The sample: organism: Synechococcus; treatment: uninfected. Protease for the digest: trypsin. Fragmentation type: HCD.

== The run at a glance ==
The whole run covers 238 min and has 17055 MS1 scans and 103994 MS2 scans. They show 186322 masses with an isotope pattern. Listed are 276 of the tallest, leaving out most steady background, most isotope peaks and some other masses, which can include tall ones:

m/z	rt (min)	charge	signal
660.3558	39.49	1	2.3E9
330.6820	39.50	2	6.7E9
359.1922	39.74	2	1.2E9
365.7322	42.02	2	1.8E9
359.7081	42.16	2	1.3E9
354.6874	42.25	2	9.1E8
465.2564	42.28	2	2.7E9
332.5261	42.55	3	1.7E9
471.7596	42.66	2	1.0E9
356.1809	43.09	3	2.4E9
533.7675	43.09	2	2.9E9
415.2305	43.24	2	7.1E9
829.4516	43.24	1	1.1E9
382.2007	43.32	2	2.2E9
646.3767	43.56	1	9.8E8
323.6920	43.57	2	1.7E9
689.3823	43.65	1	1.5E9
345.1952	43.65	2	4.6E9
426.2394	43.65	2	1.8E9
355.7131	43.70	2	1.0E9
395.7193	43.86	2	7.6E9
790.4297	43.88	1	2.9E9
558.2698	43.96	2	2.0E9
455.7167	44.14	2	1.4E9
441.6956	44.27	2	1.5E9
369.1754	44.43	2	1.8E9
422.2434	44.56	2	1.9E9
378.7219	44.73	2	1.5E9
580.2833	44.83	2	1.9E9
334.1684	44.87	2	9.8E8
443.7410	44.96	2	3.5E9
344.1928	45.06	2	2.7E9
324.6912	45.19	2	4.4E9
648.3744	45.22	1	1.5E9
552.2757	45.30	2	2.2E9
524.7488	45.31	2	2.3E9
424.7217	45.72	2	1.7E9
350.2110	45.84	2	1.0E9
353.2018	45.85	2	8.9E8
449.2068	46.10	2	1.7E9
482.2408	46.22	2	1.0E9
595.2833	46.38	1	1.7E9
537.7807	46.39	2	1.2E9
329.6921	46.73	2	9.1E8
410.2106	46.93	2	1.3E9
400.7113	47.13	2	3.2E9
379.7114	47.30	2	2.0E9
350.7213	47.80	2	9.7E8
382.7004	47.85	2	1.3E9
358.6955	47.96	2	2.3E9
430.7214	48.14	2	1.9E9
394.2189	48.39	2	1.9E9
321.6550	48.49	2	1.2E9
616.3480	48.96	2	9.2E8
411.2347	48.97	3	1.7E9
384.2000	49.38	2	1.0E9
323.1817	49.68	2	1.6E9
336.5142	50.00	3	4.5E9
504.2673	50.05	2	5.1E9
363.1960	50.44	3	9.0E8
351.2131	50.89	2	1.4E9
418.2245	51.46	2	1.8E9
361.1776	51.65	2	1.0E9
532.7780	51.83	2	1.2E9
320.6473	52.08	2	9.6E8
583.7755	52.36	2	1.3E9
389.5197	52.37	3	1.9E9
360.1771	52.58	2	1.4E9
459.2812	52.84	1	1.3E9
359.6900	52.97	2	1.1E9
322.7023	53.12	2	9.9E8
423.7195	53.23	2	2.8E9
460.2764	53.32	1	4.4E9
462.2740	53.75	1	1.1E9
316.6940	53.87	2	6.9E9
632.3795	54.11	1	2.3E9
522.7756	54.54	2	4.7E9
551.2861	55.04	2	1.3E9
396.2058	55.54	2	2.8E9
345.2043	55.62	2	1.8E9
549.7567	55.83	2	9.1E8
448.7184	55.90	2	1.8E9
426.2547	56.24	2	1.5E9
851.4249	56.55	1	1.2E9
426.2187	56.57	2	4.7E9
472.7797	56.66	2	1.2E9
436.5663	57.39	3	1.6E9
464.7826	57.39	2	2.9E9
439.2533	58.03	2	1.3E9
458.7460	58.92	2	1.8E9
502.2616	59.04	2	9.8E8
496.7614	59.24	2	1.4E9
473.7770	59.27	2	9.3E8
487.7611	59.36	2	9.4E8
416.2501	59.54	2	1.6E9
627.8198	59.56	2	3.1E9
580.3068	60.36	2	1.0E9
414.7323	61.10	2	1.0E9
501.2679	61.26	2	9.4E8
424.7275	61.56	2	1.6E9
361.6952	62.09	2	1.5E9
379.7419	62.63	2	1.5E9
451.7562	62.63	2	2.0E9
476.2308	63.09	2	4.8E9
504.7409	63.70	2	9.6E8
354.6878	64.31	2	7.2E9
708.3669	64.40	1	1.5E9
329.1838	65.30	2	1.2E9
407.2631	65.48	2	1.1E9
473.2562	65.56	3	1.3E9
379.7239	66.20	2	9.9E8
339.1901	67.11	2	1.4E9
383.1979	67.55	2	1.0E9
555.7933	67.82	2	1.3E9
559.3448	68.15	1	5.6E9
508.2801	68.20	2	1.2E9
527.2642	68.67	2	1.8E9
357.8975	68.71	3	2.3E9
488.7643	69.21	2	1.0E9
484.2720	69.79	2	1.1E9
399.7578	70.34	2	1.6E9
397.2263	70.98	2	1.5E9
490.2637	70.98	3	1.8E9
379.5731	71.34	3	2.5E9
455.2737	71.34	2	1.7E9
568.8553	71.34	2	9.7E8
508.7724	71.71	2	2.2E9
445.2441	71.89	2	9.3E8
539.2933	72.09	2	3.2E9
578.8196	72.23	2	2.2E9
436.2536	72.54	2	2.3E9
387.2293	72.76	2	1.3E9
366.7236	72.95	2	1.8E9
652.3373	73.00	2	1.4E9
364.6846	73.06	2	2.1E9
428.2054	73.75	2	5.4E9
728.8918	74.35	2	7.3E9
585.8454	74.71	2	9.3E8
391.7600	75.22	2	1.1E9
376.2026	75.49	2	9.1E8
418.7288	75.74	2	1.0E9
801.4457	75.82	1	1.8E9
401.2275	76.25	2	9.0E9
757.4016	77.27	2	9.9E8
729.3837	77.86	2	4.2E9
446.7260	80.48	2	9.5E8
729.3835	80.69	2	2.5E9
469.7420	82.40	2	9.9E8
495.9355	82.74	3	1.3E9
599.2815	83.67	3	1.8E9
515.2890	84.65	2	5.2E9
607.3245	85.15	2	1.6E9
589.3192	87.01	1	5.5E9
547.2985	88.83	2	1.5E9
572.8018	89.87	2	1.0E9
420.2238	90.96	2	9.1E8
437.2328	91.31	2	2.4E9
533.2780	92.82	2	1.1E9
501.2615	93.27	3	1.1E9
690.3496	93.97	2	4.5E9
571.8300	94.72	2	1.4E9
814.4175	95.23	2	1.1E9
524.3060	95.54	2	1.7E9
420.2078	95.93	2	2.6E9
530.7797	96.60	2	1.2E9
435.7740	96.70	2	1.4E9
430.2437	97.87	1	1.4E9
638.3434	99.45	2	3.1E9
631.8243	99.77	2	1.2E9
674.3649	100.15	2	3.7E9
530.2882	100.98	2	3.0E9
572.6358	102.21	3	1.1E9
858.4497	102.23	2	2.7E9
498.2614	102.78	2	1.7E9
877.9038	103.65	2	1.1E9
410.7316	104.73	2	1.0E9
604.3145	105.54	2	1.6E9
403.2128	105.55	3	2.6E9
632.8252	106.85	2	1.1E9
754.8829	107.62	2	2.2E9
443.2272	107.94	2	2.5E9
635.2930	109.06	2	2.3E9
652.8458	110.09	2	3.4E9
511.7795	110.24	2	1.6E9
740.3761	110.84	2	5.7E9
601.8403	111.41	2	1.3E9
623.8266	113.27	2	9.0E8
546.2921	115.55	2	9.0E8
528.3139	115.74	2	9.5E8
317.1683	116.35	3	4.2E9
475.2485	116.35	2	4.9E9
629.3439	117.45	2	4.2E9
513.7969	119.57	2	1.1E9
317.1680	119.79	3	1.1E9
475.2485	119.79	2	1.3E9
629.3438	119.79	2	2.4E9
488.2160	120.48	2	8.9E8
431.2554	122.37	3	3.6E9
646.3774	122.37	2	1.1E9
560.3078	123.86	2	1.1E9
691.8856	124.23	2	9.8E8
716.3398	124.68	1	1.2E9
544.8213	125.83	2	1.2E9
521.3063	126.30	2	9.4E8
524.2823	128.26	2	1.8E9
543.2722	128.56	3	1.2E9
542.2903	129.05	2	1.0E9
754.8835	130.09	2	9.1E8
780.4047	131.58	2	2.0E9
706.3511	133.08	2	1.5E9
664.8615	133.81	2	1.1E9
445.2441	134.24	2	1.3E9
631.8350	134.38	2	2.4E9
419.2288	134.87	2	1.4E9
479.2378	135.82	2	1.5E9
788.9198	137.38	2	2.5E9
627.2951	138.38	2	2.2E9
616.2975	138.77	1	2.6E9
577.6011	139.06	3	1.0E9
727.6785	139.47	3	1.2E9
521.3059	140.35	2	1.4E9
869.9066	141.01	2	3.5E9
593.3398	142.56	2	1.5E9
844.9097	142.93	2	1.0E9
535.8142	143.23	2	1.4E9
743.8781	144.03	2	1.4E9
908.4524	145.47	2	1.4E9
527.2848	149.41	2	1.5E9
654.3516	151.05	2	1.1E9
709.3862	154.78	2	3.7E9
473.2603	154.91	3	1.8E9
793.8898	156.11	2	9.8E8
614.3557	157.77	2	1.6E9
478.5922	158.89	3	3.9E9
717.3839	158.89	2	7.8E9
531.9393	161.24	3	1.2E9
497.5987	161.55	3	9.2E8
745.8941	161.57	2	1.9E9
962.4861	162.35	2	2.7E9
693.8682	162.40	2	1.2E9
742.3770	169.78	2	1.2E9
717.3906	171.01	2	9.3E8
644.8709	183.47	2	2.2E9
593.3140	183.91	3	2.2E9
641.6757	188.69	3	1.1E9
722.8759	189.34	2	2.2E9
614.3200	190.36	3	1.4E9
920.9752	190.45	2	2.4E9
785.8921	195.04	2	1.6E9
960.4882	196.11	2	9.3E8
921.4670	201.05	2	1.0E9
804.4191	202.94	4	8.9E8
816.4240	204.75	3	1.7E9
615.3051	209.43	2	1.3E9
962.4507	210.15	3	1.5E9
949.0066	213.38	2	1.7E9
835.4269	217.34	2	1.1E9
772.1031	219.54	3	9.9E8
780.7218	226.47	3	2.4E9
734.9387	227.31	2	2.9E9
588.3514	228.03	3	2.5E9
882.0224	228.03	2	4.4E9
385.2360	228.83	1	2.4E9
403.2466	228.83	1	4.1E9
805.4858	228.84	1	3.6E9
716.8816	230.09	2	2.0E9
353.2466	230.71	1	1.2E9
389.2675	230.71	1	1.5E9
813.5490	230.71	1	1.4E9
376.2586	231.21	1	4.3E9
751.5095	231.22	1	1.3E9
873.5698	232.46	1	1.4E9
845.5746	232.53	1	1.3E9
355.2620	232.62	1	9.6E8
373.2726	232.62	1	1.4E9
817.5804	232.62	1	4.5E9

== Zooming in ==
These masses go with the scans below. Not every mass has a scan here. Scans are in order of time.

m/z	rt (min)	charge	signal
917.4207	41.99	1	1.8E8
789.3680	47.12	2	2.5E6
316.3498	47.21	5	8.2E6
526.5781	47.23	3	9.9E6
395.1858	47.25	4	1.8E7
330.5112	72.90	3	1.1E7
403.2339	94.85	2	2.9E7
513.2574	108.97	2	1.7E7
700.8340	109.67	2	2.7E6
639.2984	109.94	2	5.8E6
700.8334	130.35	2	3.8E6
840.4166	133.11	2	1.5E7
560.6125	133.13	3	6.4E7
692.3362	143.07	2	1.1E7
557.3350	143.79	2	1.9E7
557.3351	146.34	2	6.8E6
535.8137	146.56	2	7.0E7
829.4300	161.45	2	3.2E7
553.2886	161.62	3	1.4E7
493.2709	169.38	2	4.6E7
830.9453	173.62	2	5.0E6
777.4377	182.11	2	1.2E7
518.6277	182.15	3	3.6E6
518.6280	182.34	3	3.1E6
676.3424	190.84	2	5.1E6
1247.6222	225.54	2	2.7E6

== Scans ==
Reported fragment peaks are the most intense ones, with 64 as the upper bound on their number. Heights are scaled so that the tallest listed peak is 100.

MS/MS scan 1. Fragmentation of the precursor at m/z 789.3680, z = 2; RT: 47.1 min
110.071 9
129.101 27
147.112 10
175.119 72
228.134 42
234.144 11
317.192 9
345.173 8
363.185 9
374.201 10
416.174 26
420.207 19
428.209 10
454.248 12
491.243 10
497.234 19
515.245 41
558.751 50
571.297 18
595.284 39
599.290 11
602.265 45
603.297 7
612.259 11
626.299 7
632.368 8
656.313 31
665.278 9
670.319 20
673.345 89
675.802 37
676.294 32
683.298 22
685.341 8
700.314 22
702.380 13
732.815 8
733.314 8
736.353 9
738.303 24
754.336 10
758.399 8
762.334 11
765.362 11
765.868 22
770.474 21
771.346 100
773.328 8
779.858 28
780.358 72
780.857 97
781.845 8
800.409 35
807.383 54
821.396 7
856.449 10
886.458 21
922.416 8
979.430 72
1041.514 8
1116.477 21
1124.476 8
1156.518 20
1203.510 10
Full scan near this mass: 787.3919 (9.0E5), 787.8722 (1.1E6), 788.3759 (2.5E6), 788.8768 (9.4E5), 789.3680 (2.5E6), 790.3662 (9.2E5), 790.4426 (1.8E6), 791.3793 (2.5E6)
Assigned peaks:
mz,ion
110.07,H immonium
175.12,y1
228.13,b2
317.19,y3
454.25,y4
558.75,y10²⁺
571.30,a5
599.29,b5
602.27,y11²⁺
656.31,b6
670.32,y6
675.80,y12²⁺
732.82,y13²⁺
733.31,y13²⁺ 13C
771.35,b7
780.36,parent-H2O²⁺
780.86,parent-NH3²⁺
807.38,y7
922.42,y8
979.43,y9
1116.48,y10
1124.48,b10
1203.51,y11
Match: LNFSHGDHSEHAAR
Match confidence: 90%

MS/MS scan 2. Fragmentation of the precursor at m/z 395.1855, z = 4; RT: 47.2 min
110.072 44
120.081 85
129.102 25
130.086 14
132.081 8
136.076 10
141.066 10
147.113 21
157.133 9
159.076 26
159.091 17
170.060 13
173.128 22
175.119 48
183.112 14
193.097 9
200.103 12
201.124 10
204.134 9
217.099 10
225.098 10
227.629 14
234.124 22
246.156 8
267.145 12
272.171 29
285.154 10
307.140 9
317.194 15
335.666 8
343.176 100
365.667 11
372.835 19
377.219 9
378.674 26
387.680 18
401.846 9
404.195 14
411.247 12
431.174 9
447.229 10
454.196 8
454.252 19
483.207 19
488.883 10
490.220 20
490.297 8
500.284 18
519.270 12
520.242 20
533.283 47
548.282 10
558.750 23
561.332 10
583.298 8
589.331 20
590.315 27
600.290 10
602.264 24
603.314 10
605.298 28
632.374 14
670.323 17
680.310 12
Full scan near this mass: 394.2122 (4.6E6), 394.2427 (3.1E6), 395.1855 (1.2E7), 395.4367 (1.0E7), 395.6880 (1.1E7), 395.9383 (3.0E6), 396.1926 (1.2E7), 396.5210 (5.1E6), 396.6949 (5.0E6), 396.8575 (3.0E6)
The same neutral mass as scan 1, in a different charge state and at about the same time. Shared peaks include scan 1's y1, y3, y4, y6, y10²⁺ and y11²⁺.
Assigned peaks:
mz,ion
110.07,H immonium
120.08,F immonium
175.12,y1
227.63,y4²⁺
246.16,y2
317.19,y3
335.67,y6²⁺
372.84,y10³⁺
401.85,y11³⁺
404.20,y7²⁺
454.25,y4
488.88,y13³⁺
490.22,y9²⁺
558.75,y10²⁺
583.30,y5
602.26,y11²⁺
670.32,y6
Match: LNFSHGDHSEHAAR
Match confidence: 99%

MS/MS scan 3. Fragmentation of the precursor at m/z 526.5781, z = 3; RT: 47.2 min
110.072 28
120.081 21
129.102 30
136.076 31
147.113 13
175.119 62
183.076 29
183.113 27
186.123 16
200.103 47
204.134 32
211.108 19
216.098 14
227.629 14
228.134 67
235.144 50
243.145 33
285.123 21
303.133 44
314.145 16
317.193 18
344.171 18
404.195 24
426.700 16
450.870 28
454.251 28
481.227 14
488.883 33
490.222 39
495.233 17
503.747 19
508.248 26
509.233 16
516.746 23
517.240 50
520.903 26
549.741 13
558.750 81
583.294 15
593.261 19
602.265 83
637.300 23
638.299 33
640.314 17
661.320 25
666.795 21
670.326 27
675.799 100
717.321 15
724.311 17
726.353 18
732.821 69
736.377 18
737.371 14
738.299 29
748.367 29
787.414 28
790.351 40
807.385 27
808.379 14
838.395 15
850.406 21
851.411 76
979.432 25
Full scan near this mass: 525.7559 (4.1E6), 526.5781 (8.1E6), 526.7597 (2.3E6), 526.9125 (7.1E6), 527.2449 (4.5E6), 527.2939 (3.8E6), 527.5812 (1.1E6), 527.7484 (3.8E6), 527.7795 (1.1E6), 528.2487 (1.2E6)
The same neutral mass as scan 2, at another charge and at about the same time. The peaks in common include scan 2's y4²⁺, y5, y6, y7²⁺, y9²⁺, y10²⁺, y11²⁺ and y13³⁺.
Assigned peaks:
mz,ion
110.07,H immonium
120.08,F immonium
175.12,y1
211.11,b2-NH3
227.63,y4²⁺
228.13,b2
317.19,y3
404.20,y7²⁺
450.87,y12³⁺
454.25,y4
488.88,y13³⁺
490.22,y9²⁺
520.90,parent-NH3³⁺
549.74,y10-H2O²⁺
558.75,y10²⁺
583.29,y5
593.26,y11-H2O²⁺
602.27,y11²⁺
638.30,b6-H2O
666.80,b12²⁺
670.33,y6
675.80,y12²⁺
724.31,y13-NH3²⁺
732.82,y13²⁺
807.39,y7
979.43,y9
Match: LNFSHGDHSEHAAR
Match confidence: 99%

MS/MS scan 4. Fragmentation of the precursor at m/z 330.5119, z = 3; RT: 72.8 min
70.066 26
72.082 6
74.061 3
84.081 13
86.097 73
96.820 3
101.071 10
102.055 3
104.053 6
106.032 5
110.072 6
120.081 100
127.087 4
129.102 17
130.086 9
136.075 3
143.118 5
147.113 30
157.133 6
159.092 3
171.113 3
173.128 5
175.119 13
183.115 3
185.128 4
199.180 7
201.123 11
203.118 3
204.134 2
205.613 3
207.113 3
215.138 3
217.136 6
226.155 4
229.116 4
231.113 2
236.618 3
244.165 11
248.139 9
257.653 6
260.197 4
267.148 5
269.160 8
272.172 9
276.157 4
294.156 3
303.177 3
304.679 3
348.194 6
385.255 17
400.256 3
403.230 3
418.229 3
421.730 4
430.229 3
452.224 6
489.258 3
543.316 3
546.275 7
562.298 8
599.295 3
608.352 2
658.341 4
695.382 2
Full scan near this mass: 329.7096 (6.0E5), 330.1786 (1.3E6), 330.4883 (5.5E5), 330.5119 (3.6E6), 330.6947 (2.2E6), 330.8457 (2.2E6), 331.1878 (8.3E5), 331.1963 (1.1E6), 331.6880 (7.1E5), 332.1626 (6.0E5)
Assigned peaks:
mz,ion
70.07,P immonium
72.08,V immonium
74.06,y1²⁺
84.08,K-NH3 immonium
110.07,H immonium
120.08,F immonium
129.10,y1-H2O
130.09,y1-NH3
147.11,y1
226.16,y2-H2O
244.17,y2
267.15,a2
269.16,y5²⁺
294.16,internal HGV
304.68,y6²⁺
348.19,y7²⁺
400.26,y4
421.73,y8²⁺
608.35,y6
695.38,y7
Match: FFSAHGVPK
Match confidence: 99%

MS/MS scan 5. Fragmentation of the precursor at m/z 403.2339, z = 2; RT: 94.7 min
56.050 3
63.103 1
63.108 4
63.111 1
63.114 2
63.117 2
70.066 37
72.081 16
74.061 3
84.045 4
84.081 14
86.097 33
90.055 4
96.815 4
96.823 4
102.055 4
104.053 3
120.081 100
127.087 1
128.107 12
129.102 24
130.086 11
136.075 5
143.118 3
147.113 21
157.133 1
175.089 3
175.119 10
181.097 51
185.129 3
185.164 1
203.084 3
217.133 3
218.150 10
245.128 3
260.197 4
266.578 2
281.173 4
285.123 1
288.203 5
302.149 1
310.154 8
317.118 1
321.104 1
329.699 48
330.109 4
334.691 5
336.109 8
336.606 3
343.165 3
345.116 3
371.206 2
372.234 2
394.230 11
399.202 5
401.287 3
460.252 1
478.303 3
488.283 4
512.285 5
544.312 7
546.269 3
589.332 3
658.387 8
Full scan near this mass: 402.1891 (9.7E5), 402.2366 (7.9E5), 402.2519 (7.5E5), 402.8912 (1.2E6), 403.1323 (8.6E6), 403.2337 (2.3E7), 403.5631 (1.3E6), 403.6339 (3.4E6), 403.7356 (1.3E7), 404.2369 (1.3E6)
Assigned peaks:
mz,ion
74.06,T immonium
86.10,L/I immonium
104.05,M immonium
175.09,a2
175.12,y1
203.08,b2
288.20,y2
394.23,parent-H2O²⁺
399.20,b4-H2O
Match: MALTTLR
Match confidence: 75%
Runners-up: anything else [25%]

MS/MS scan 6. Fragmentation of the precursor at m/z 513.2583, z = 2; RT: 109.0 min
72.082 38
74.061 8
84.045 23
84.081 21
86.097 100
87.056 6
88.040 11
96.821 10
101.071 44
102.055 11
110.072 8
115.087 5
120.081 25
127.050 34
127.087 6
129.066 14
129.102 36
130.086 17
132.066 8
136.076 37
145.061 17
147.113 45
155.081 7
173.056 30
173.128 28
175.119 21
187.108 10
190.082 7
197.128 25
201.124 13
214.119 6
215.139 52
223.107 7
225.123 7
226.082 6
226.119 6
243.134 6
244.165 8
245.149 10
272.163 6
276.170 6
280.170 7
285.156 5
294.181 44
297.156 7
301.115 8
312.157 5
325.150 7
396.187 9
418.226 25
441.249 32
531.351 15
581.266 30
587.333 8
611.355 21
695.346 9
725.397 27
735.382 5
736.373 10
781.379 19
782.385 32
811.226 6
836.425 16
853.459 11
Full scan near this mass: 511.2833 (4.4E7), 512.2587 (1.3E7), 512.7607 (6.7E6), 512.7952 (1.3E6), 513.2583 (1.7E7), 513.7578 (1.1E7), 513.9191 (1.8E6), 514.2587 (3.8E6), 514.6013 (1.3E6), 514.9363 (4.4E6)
Assigned peaks:
mz,ion
72.08,V immonium
84.05,Q-NH3 immonium
84.08,K-NH3 immonium
87.06,N immonium
88.04,D immonium
101.07,Q immonium
120.08,F immonium
129.10,y1-H2O
130.09,y1-NH3
145.06,a2
147.11,y1
173.06,b2
276.17,y2-H2O
285.16,internal NVA
294.18,y2
301.12,b3
441.25,y3
611.36,y5
725.40,y6
836.43,y7-NH3
853.46,y7
Match: GDQNVAFFK
Match confidence: 99%

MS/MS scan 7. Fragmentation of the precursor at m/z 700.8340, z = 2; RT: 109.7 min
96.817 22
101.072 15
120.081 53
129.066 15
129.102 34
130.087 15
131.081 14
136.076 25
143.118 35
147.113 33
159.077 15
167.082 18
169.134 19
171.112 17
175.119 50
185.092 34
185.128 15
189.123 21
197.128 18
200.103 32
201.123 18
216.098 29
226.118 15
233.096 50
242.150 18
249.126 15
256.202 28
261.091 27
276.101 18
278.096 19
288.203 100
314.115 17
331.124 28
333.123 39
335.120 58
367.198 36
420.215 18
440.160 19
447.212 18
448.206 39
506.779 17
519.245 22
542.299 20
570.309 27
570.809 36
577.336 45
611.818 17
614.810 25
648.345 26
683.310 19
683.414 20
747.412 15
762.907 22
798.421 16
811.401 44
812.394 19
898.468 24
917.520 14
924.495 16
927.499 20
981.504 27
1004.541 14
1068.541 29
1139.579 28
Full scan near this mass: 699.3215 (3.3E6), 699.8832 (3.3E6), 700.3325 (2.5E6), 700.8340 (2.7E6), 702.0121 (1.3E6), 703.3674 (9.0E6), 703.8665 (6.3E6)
Assigned peaks:
mz,ion
129.10,y1-H2O
130.09,y1-NH3
136.08,Y immonium
147.11,y1
216.10,internal ASG
233.10,a2
261.09,b2
314.12,b3-H2O
367.20,y3
577.34,y5
811.40,y7
924.50,y8
981.50,y9
1004.54,y10-CH4SO
1068.54,y10
1139.58,y11
Match: EMASGLSM[+15.9949]PIGYK isolated at M+1
Match confidence: 99%

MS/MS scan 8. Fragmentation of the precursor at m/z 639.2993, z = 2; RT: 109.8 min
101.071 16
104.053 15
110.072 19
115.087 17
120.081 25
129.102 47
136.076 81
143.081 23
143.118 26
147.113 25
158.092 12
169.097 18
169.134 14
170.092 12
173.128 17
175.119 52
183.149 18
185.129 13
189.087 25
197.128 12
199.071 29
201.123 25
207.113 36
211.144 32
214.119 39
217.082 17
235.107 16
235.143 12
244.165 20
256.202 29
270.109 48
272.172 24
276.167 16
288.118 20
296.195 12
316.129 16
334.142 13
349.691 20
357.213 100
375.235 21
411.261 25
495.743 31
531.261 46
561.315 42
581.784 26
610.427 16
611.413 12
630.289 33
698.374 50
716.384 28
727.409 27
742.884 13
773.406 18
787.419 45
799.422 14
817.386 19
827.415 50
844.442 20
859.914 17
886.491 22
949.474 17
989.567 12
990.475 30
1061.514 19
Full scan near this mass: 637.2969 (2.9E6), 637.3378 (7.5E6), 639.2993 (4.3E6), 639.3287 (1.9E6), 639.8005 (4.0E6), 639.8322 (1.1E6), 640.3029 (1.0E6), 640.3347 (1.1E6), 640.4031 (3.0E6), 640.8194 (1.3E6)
Assigned peaks:
mz,ion
110.07,H immonium
136.08,Y immonium
158.09,y1-NH3
173.13,internal VT-CO
175.12,y1
189.09,a2
199.07,b2-H2O
201.12,internal VT
207.11,internal AY-CO
217.08,b2
235.11,internal AY
270.11,b3-H2O
276.17,y2
288.12,b3
349.69,y5²⁺
375.24,y3
495.74,y7²⁺
531.26,y8²⁺
561.32,y4
581.78,y9²⁺
630.29,parent-H2O²⁺
698.37,y5
827.42,y6
990.48,y7
1061.51,y8
Match: DTAYEHWVTR
Match confidence: 99%

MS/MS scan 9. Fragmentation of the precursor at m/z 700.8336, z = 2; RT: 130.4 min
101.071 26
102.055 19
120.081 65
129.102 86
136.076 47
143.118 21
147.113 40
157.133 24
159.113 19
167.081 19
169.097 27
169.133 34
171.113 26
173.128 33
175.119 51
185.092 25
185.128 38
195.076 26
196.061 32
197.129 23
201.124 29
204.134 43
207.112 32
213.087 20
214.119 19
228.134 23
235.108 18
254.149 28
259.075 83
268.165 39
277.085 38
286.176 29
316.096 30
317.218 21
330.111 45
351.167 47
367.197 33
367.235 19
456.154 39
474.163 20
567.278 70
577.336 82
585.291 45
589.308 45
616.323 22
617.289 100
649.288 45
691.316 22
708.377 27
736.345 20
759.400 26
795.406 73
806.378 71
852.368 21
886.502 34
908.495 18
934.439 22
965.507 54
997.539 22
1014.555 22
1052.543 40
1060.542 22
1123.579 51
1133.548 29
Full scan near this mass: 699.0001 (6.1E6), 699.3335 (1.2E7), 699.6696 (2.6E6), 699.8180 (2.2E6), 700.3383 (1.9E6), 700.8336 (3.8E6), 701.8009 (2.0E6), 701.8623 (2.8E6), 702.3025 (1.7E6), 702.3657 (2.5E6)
Assigned peaks:
mz,ion
102.06,a1
129.10,y1-H2O
136.08,Y immonium
147.11,y1
213.09,b2-CH4SO
259.08,b2-H2O
268.17,internal PIG
277.09,b2
330.11,b3-H2O
367.20,y3
474.16,b5-H2O
577.34,y5
708.38,y6
795.41,y7
908.50,y8
965.51,y9
1052.54,y10
1123.58,y11
Match: EM[+15.9949]ASGLSMPIGYK isolated at M+1
Match confidence: 99%

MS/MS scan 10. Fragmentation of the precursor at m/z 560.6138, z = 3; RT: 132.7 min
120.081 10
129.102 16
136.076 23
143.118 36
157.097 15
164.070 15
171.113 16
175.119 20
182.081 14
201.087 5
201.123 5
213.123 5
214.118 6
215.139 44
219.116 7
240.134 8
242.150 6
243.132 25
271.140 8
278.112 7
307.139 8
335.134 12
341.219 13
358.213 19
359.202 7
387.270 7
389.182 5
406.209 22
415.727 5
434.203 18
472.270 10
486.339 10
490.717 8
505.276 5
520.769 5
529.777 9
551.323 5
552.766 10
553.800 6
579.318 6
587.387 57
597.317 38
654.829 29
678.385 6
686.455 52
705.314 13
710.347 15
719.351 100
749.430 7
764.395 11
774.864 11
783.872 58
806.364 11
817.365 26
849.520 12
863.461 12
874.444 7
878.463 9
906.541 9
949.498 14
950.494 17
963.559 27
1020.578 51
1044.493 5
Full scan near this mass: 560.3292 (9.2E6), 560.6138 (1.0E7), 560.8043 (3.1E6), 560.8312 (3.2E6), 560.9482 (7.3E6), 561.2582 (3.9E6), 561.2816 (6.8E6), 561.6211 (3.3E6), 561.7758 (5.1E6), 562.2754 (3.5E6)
Assigned peaks:
mz,ion
136.08,Y immonium
175.12,y1
215.14,a2
243.13,b2
358.21,y6²⁺
359.20,y3
415.73,y7²⁺
472.27,y8²⁺
553.80,y9²⁺
597.32,y10²⁺
654.83,y11²⁺
710.35,y12-H2O²⁺
719.35,y12²⁺
774.86,y13-H2O²⁺
783.87,y13²⁺
Match: IEEDSYLDSLRPSR
Match confidence: 99%

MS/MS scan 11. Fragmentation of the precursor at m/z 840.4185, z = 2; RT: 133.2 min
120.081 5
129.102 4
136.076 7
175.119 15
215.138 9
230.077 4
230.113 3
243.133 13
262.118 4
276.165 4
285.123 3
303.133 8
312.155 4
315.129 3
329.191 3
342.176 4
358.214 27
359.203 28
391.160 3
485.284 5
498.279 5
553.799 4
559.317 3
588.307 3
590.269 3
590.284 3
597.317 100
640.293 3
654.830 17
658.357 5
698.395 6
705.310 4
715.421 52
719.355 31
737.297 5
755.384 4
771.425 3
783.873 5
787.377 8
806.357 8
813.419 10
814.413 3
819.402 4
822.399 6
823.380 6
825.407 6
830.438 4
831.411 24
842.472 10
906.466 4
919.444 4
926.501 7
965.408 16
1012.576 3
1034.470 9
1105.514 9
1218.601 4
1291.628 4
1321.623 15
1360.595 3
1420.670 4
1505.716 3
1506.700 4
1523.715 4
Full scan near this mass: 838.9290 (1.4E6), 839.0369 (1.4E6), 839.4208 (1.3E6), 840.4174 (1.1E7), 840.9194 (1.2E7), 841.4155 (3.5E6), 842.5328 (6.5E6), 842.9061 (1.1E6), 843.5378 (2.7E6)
Same neutral mass as scan 10, at another charge. The peaks in common include scan 10's b2, y1, y3, y9²⁺, y10²⁺, y11²⁺, y12²⁺ and y13²⁺.
Assigned peaks:
mz,ion
136.08,Y immonium
175.12,y1
215.14,a2
243.13,b2
342.18,y3-NH3
359.20,y3
498.28,y4-NH3
553.80,y9²⁺
588.31,y10-H2O²⁺
597.32,y10²⁺
654.83,y11²⁺
698.40,y6-NH3
715.42,y6
719.36,y12²⁺
737.30,b6
783.87,y13²⁺
813.42,y7-NH3
830.44,y7
831.41,parent-H2O²⁺
926.50,y8-NH3
965.41,b8
1291.63,y11-NH3
1321.62,b11
1420.67,y12-NH3
1505.72,b13
Match: IEEDSYLDSLRPSR
Match confidence: 99%

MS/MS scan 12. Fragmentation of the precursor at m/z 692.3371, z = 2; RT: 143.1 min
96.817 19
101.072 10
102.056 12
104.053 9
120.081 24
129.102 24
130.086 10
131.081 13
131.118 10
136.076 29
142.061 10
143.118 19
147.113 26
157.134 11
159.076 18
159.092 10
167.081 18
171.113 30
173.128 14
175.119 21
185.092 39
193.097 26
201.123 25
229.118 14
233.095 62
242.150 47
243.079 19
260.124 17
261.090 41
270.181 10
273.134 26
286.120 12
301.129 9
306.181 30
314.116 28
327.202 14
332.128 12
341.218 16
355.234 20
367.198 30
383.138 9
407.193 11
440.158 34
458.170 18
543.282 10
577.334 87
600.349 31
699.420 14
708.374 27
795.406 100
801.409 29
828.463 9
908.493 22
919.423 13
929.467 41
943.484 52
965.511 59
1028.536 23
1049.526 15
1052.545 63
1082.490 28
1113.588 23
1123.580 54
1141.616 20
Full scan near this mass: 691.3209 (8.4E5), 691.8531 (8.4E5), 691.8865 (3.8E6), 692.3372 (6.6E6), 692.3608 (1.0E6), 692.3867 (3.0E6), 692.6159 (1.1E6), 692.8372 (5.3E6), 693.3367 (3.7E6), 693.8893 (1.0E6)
Assigned peaks:
mz,ion
102.06,a1
104.05,M immonium
129.10,y1-H2O
130.09,y1-NH3
131.08,internal AS-CO
136.08,Y immonium
143.12,internal GL-CO
147.11,y1
159.08,internal AS
171.11,internal GL
173.13,internal LS-CO
201.12,internal LS
233.10,a2
243.08,b2-H2O
261.09,b2
314.12,b3-H2O
332.13,b3
367.20,y3
458.17,b5-H2O
577.33,y5
708.37,y6
795.41,y7
908.49,y8
965.51,y9
1052.55,y10
1123.58,y11
Match: EMASGLSMPIGYK
Match confidence: 99%
Probable second peptide in the scan: LQLVGAPELEGTR (2+, m/z 691.89): y1 175.12, b2 242.15, b3 355.23, y7 801.41, y9 929.47, y10 1028.54, y11 1141.62

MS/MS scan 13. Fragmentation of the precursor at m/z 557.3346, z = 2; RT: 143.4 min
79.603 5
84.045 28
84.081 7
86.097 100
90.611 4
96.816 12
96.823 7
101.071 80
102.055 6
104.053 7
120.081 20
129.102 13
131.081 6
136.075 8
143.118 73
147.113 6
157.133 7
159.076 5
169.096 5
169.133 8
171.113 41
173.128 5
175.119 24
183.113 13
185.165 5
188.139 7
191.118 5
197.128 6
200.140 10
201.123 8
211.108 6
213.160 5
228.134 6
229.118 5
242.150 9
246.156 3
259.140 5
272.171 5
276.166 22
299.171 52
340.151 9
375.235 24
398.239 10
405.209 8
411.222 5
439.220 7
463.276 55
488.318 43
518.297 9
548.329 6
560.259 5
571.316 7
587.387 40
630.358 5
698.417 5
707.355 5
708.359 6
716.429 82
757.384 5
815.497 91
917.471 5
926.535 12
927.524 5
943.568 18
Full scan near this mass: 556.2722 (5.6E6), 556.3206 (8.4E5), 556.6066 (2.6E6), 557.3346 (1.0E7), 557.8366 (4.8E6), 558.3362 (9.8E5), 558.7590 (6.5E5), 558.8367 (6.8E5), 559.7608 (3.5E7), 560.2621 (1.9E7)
Assigned peaks:
mz,ion
84.05,E-H2O immonium
86.10,L/I immonium
101.07,Q immonium
102.06,E immonium
143.12,a2
171.11,b2
173.13,internal VT-CO
175.12,y1
183.11,internal VT-H2O
185.17,internal VL-CO
200.14,internal QV-CO
201.12,internal VT
211.11,internal VE-H2O
213.16,internal VL
228.13,internal QV
229.12,internal VE
242.15,internal LQ
259.14,y2-NH3
276.17,y2
299.17,b3
375.24,y3
398.24,b4
463.28,y8-H2O²⁺
488.32,y4
548.33,parent-H2O²⁺
587.39,y5
698.42,y6-H2O
716.43,y6
815.50,y7
926.54,y8-NH3
Match: GLQVEVLVTR
Match confidence: 99%

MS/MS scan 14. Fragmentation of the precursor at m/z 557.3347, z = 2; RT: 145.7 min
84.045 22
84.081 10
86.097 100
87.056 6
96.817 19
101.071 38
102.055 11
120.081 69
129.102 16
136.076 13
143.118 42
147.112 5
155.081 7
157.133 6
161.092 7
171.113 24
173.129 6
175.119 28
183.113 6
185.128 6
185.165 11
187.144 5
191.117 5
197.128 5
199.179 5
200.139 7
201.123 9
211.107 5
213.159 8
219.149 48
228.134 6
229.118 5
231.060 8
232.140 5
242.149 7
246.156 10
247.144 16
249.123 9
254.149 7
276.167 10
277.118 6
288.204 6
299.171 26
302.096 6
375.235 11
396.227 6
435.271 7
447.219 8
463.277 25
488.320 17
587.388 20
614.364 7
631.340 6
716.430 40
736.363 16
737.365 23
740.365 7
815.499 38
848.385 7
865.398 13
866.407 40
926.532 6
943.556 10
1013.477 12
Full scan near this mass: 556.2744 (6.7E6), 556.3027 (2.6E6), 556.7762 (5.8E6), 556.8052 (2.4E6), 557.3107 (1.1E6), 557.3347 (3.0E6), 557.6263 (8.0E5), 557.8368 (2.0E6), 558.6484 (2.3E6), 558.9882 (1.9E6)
The same precursor as scan 13, but 2 min later. Shared peaks include scan 13's b3, y1, y2, y3, y4, y5, y6 and y7.
Assigned peaks:
mz,ion
84.05,E-H2O immonium
86.10,L/I immonium
101.07,Q immonium
102.06,E immonium
143.12,a2
171.11,b2
173.13,internal VT-CO
175.12,y1
183.11,internal VT-H2O
185.17,internal VL-CO
200.14,internal QV-CO
201.12,internal VT
211.11,internal VE-H2O
213.16,internal VL
228.13,internal QV
229.12,internal VE
242.15,internal LQ
276.17,y2
299.17,b3
375.24,y3
463.28,y8-H2O²⁺
488.32,y4
587.39,y5
716.43,y6
815.50,y7
926.53,y8-NH3
943.56,y8
Match: GLQVEVLVTR
Match confidence: 99%

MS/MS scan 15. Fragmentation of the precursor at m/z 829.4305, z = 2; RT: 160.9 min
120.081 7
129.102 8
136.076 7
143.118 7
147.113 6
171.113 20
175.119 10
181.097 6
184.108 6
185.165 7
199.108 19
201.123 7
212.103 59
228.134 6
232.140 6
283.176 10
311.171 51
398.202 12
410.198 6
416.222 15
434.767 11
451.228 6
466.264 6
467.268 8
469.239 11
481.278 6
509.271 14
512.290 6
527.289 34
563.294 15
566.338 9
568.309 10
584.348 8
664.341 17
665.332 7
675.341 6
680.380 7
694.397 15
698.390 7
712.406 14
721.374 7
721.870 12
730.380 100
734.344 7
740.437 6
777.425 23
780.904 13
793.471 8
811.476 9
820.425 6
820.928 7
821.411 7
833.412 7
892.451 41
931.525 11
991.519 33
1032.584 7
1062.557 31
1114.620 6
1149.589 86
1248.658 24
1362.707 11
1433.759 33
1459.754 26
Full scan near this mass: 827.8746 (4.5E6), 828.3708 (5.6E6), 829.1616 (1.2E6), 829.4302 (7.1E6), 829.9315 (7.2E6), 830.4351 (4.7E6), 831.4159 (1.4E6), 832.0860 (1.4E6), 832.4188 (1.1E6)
Assigned peaks:
mz,ion
120.08,F immonium
171.11,a2
175.12,y1
181.10,b2-H2O
184.11,internal PN-CO
199.11,b2
212.10,internal PN
311.17,internal PNV
398.20,internal PNVS
416.22,y4
469.24,internal PNVSA
481.28,a5
509.27,b5
563.29,y5
568.31,internal PNVSAV
664.34,y6
721.37,y14-H2O²⁺
721.87,y14-NH3²⁺
730.38,y14²⁺
777.43,y7
780.90,y15²⁺
820.43,parent-H2O²⁺
820.93,parent-H2O²⁺ 13C
892.45,y8
991.52,y9
1062.56,y10
1149.59,y11
1248.66,y12
1362.71,y13
1459.75,y14
Match: PTPNVSAVDLTFGPSR
Match confidence: 99%

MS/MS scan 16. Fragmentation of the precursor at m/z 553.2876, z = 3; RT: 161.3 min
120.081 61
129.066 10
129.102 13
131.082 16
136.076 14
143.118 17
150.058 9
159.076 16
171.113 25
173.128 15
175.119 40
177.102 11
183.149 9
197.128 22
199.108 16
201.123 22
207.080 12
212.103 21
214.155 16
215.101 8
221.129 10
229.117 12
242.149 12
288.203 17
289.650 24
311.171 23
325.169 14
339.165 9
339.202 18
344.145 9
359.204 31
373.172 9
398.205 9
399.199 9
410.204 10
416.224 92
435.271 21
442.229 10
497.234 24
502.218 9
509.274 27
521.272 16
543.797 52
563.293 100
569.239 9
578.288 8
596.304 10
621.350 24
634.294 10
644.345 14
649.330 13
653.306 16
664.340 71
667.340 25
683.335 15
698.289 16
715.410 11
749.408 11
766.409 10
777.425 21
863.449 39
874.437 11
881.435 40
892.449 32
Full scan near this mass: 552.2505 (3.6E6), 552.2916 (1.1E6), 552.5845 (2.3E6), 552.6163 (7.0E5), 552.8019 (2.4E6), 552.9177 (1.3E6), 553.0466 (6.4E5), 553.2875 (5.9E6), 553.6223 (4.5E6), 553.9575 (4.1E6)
The same neutral mass as scan 15, at another charge and at about the same time. Recurring here: scan 15's b2, b5, y1, y4, y5, y6, y7 and y8.
Assigned peaks:
mz,ion
120.08,F immonium
131.08,internal SA-CO
159.08,internal SA
171.11,a2
175.12,y1
199.11,b2
201.12,internal DL-CO
212.10,internal PN
215.10,internal VD
229.12,internal DL
311.17,internal PNV
359.20,y3
373.17,internal SAVD
398.21,internal PNVS
399.20,y4-NH3
410.20,b4
416.22,y4
509.27,b5
563.29,y5
578.29,b6-H2O
596.30,b6
649.33,b7-H2O
664.34,y6
667.34,b7
766.41,b8
777.43,y7
874.44,y8-H2O
881.44,b9
892.45,y8
Match: PTPNVSAVDLTFGPSR
Match confidence: 99%

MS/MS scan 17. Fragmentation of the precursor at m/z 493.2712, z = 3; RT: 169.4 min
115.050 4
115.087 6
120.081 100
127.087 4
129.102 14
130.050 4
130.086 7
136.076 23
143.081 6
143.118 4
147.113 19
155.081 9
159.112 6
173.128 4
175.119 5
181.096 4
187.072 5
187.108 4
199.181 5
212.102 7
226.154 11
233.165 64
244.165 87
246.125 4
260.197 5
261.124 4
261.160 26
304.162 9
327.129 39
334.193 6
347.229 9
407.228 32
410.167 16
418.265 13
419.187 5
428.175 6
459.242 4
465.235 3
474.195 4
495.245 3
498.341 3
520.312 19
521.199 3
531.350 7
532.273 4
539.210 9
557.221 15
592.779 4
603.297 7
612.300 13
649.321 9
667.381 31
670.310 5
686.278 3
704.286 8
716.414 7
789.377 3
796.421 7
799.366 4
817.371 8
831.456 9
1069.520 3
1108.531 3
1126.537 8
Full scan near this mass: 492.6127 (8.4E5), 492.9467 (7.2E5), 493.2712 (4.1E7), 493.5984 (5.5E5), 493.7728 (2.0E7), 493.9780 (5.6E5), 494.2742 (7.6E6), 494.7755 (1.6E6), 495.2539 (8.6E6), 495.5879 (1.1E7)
Assigned peaks: none made
Match: no confident match

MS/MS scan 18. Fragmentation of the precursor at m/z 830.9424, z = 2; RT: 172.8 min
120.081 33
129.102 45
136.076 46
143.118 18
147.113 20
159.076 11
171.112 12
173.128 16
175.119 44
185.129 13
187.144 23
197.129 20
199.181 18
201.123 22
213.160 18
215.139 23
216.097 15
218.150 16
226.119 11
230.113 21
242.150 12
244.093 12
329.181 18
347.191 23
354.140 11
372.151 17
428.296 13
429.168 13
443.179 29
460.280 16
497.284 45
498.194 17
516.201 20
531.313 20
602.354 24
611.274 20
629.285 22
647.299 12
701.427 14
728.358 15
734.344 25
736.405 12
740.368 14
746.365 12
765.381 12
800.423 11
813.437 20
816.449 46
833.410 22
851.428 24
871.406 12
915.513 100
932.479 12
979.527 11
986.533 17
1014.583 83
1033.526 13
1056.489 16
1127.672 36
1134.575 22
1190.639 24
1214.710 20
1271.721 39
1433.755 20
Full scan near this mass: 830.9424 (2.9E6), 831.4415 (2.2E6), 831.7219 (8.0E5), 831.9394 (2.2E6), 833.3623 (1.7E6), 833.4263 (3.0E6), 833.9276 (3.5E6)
Assigned peaks:
mz,ion
129.10,y1-H2O
143.12,internal VA-CO
147.11,y1
159.08,internal GT
171.11,internal VA
185.13,internal AI
201.12,y2-NH3
213.16,internal LV
216.10,internal GGT
218.15,y2
242.15,internal VAA
329.18,y3-H2O
347.19,y3
372.15,b5-H2O
429.17,b6-H2O
460.28,y4
516.20,b7-H2O
531.31,y5
602.35,y6
629.29,b8-H2O
647.30,b8
701.43,y7
728.36,b9-H2O
746.37,b9
816.45,y8
915.51,y9
1014.58,y10
1127.67,y11
1214.71,y12
1271.72,y13
Match: SSGGTGSLVVDVAAIEAK
Match confidence: 99%

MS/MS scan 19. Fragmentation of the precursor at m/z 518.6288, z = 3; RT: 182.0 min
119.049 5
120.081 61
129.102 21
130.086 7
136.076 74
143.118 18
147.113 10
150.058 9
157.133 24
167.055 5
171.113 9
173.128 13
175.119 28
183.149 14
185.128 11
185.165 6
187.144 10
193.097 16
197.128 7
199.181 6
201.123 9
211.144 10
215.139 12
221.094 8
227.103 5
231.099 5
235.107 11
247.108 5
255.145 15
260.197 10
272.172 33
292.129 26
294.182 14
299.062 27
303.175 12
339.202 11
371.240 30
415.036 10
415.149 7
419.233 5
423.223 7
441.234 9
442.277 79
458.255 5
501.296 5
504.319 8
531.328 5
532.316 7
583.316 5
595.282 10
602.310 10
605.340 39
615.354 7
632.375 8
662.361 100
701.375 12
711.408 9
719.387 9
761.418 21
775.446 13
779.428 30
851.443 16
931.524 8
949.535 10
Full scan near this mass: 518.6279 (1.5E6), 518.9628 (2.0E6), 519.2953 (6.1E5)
Assigned peaks:
mz,ion
136.08,Y immonium
143.12,internal LG-CO
171.11,internal LG
175.12,y1
183.15,internal PI-CO
187.14,internal LT-CO
193.10,internal GY-CO
197.13,internal VP
211.14,internal PI
215.14,internal LT
221.09,internal GY
231.10,internal TE
235.11,internal YA
255.15,y2-NH3
272.17,y2
292.13,internal GYA
303.18,y5²⁺
339.20,b3
371.24,y3
419.23,b4-NH3
441.23,internal PLTE
442.28,y4
531.33,b5-H2O
532.32,b5-NH3
605.34,y5
632.38,b6-H2O
662.36,y6
761.42,b7-H2O
775.45,y7
779.43,b7
931.52,b9-H2O
949.54,b9
Match: QPIPLTELGYAVPR
Match confidence: 99%

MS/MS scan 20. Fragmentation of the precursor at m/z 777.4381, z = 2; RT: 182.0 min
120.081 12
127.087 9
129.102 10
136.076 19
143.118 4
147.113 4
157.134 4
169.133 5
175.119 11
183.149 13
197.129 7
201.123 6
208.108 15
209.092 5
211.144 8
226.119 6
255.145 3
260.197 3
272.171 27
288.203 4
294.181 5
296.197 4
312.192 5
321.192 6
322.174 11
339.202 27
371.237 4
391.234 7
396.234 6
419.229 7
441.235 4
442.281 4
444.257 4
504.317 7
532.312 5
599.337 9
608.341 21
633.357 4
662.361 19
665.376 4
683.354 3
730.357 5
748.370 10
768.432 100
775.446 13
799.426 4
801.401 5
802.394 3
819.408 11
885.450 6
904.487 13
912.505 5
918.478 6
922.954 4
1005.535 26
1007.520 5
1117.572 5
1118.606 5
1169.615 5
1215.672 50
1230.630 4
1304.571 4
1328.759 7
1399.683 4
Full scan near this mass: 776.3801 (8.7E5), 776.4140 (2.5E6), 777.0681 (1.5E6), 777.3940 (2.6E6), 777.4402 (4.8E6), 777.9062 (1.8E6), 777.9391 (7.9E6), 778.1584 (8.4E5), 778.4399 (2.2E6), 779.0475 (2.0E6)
The same neutral mass as scan 19, at another charge and at about the same time. Recurring here: scan 19's b3, y1, y2, y3, y4, y6 and y7.
Assigned peaks:
mz,ion
136.08,Y immonium
169.13,internal VP-CO
175.12,y1
183.15,internal PI-CO
197.13,internal VP
208.11,b2-H2O
209.09,b2-NH3
211.14,internal PI
226.12,b2
255.15,y2-NH3
272.17,y2
294.18,internal PLT-H2O
312.19,internal PLT
321.19,b3-H2O
322.17,b3-NH3
339.20,b3
371.24,y3
419.23,b4-NH3
441.24,internal PLTE
442.28,y4
532.31,b5-NH3
599.34,y11-H2O²⁺
608.34,y11²⁺
633.36,b6-NH3
662.36,y6
768.43,parent-H2O²⁺
775.45,y7
904.49,y8
1005.54,y9
1215.67,y11
1328.76,y12
Match: QPIPLTELGYAVPR
Match confidence: 99%

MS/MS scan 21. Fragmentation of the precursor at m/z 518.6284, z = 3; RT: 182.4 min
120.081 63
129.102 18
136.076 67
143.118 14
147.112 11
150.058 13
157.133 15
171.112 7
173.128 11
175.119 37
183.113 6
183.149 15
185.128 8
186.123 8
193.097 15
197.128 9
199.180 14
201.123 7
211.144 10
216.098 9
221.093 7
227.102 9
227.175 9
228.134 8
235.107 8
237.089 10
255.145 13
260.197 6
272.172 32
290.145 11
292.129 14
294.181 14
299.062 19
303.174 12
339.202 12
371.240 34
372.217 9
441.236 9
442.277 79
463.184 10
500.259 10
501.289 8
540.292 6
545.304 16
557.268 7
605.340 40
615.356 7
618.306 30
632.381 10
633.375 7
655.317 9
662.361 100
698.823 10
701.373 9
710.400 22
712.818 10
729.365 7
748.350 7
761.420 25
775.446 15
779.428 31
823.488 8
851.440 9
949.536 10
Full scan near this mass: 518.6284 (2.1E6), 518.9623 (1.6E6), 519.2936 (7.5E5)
The same precursor as scan 19 and at about the same time. The peaks in common include that scan's y1, y2, y3, y4, y5, y5²⁺, y6 and y7.
Assigned peaks:
mz,ion
136.08,Y immonium
143.12,internal LG-CO
171.11,internal LG
175.12,y1
183.15,internal PI-CO
186.12,y3²⁺
193.10,internal GY-CO
197.13,internal VP
211.14,internal PI
221.09,internal GY
235.11,internal YA
255.15,y2-NH3
272.17,y2
292.13,internal GYA
303.17,y5²⁺
339.20,b3
371.24,y3
441.24,internal PLTE
442.28,y4
605.34,y5
632.38,b6-H2O
662.36,y6
761.42,b7-H2O
775.45,y7
779.43,b7
949.54,b9
Match: QPIPLTELGYAVPR
Match confidence: 99%

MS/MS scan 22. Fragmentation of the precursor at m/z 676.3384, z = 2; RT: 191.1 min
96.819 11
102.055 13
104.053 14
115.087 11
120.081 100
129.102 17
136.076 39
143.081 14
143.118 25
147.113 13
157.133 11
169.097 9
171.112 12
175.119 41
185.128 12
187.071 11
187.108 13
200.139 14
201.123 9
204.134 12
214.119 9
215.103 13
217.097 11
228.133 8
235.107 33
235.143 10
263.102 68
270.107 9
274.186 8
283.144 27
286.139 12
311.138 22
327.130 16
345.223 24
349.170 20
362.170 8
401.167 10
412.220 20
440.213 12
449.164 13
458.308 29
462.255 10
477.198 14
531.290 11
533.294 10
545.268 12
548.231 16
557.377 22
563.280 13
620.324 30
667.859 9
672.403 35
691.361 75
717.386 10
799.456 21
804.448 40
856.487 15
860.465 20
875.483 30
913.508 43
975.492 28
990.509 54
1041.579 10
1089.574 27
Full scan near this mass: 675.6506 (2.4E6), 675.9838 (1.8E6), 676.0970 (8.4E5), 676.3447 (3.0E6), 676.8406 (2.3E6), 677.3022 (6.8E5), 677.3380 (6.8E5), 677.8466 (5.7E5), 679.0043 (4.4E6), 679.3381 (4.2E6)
Assigned peaks:
mz,ion
120.08,F immonium
129.10,y1-H2O
147.11,y1
157.13,internal AI-CO
185.13,internal AI
187.07,internal DA
187.11,internal DV-CO
201.12,internal IS
215.10,internal DV
235.11,a2
263.10,b2
286.14,internal VDA
349.17,y3
362.17,b3
401.17,internal DVDA
462.26,y4
477.20,b4
533.29,y5
548.23,b5
620.32,y6
691.36,y7
804.45,y8
875.48,y9
990.51,y10
1089.57,y11
Match: FDVDAIASAISDK
Match confidence: 99%
Probable second peptide in the scan: AASFGMAGEEVDGMDVLAVR (3+, m/z 675.65): b2 143.08, y1 175.12, y2 274.19, y3 345.22, y4 458.31, y5 557.38, y6 672.40, y8 860.47, y9 975.49

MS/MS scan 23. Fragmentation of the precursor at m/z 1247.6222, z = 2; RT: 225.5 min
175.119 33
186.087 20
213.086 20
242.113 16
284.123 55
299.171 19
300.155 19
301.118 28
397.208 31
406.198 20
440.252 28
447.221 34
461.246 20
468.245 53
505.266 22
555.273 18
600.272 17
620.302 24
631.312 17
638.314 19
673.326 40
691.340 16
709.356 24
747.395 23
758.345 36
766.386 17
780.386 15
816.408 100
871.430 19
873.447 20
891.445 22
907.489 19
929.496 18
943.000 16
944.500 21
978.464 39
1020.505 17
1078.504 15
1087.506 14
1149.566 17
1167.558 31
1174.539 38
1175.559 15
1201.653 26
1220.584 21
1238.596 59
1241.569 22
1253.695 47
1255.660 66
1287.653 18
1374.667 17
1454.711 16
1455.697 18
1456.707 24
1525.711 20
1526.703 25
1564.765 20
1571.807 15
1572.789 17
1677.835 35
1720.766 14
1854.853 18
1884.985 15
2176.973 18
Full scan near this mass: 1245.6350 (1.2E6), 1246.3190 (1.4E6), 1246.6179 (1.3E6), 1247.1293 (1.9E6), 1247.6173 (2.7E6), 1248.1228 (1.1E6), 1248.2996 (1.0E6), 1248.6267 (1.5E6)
Assigned peaks:
mz,ion
284.12,internal PDA
300.16,internal LEG
397.21,internal AIPD
406.20,b3
440.25,internal PSAAI
468.25,internal PDALA
505.27,b4
747.40,b6
816.41,y9
873.45,b8-H2O
891.45,b8
929.50,y10
1020.51,b9-H2O
1167.56,b10
1220.58,b11-H2O
1238.60,b11
1255.66,y14
1564.77,b15
1677.84,b16
Match: LEYVLEGSFEAPSAAIPDALASTAA isolated at M+1
Match confidence: 90%

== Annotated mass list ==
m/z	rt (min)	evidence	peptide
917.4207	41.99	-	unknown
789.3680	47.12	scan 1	LNFSHGDHSEHAAR
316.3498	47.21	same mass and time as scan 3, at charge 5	LNFSHGDHSEHAAR
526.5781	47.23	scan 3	LNFSHGDHSEHAAR
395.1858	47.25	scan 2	LNFSHGDHSEHAAR
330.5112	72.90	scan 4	FFSAHGVPK
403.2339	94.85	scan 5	MALTTLR (uncertain)
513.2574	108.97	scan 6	GDQNVAFFK
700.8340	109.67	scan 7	EMASGLSM[+15.9949]PIGYK isolated at M+1
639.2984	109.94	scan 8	DTAYEHWVTR
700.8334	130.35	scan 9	EM[+15.9949]ASGLSMPIGYK isolated at M+1
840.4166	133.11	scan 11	IEEDSYLDSLRPSR
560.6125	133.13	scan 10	IEEDSYLDSLRPSR
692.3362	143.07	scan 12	EMASGLSMPIGYK
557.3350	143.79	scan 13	GLQVEVLVTR
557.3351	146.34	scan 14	GLQVEVLVTR
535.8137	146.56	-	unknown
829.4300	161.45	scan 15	PTPNVSAVDLTFGPSR
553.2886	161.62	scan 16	PTPNVSAVDLTFGPSR
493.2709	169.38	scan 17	unknown
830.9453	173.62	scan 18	SSGGTGSLVVDVAAIEAK
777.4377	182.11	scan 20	QPIPLTELGYAVPR
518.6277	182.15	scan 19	QPIPLTELGYAVPR
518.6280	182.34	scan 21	QPIPLTELGYAVPR
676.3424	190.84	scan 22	FDVDAIASAISDK
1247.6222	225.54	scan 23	LEYVLEGSFEAPSAAIPDALASTAA isolated at M+1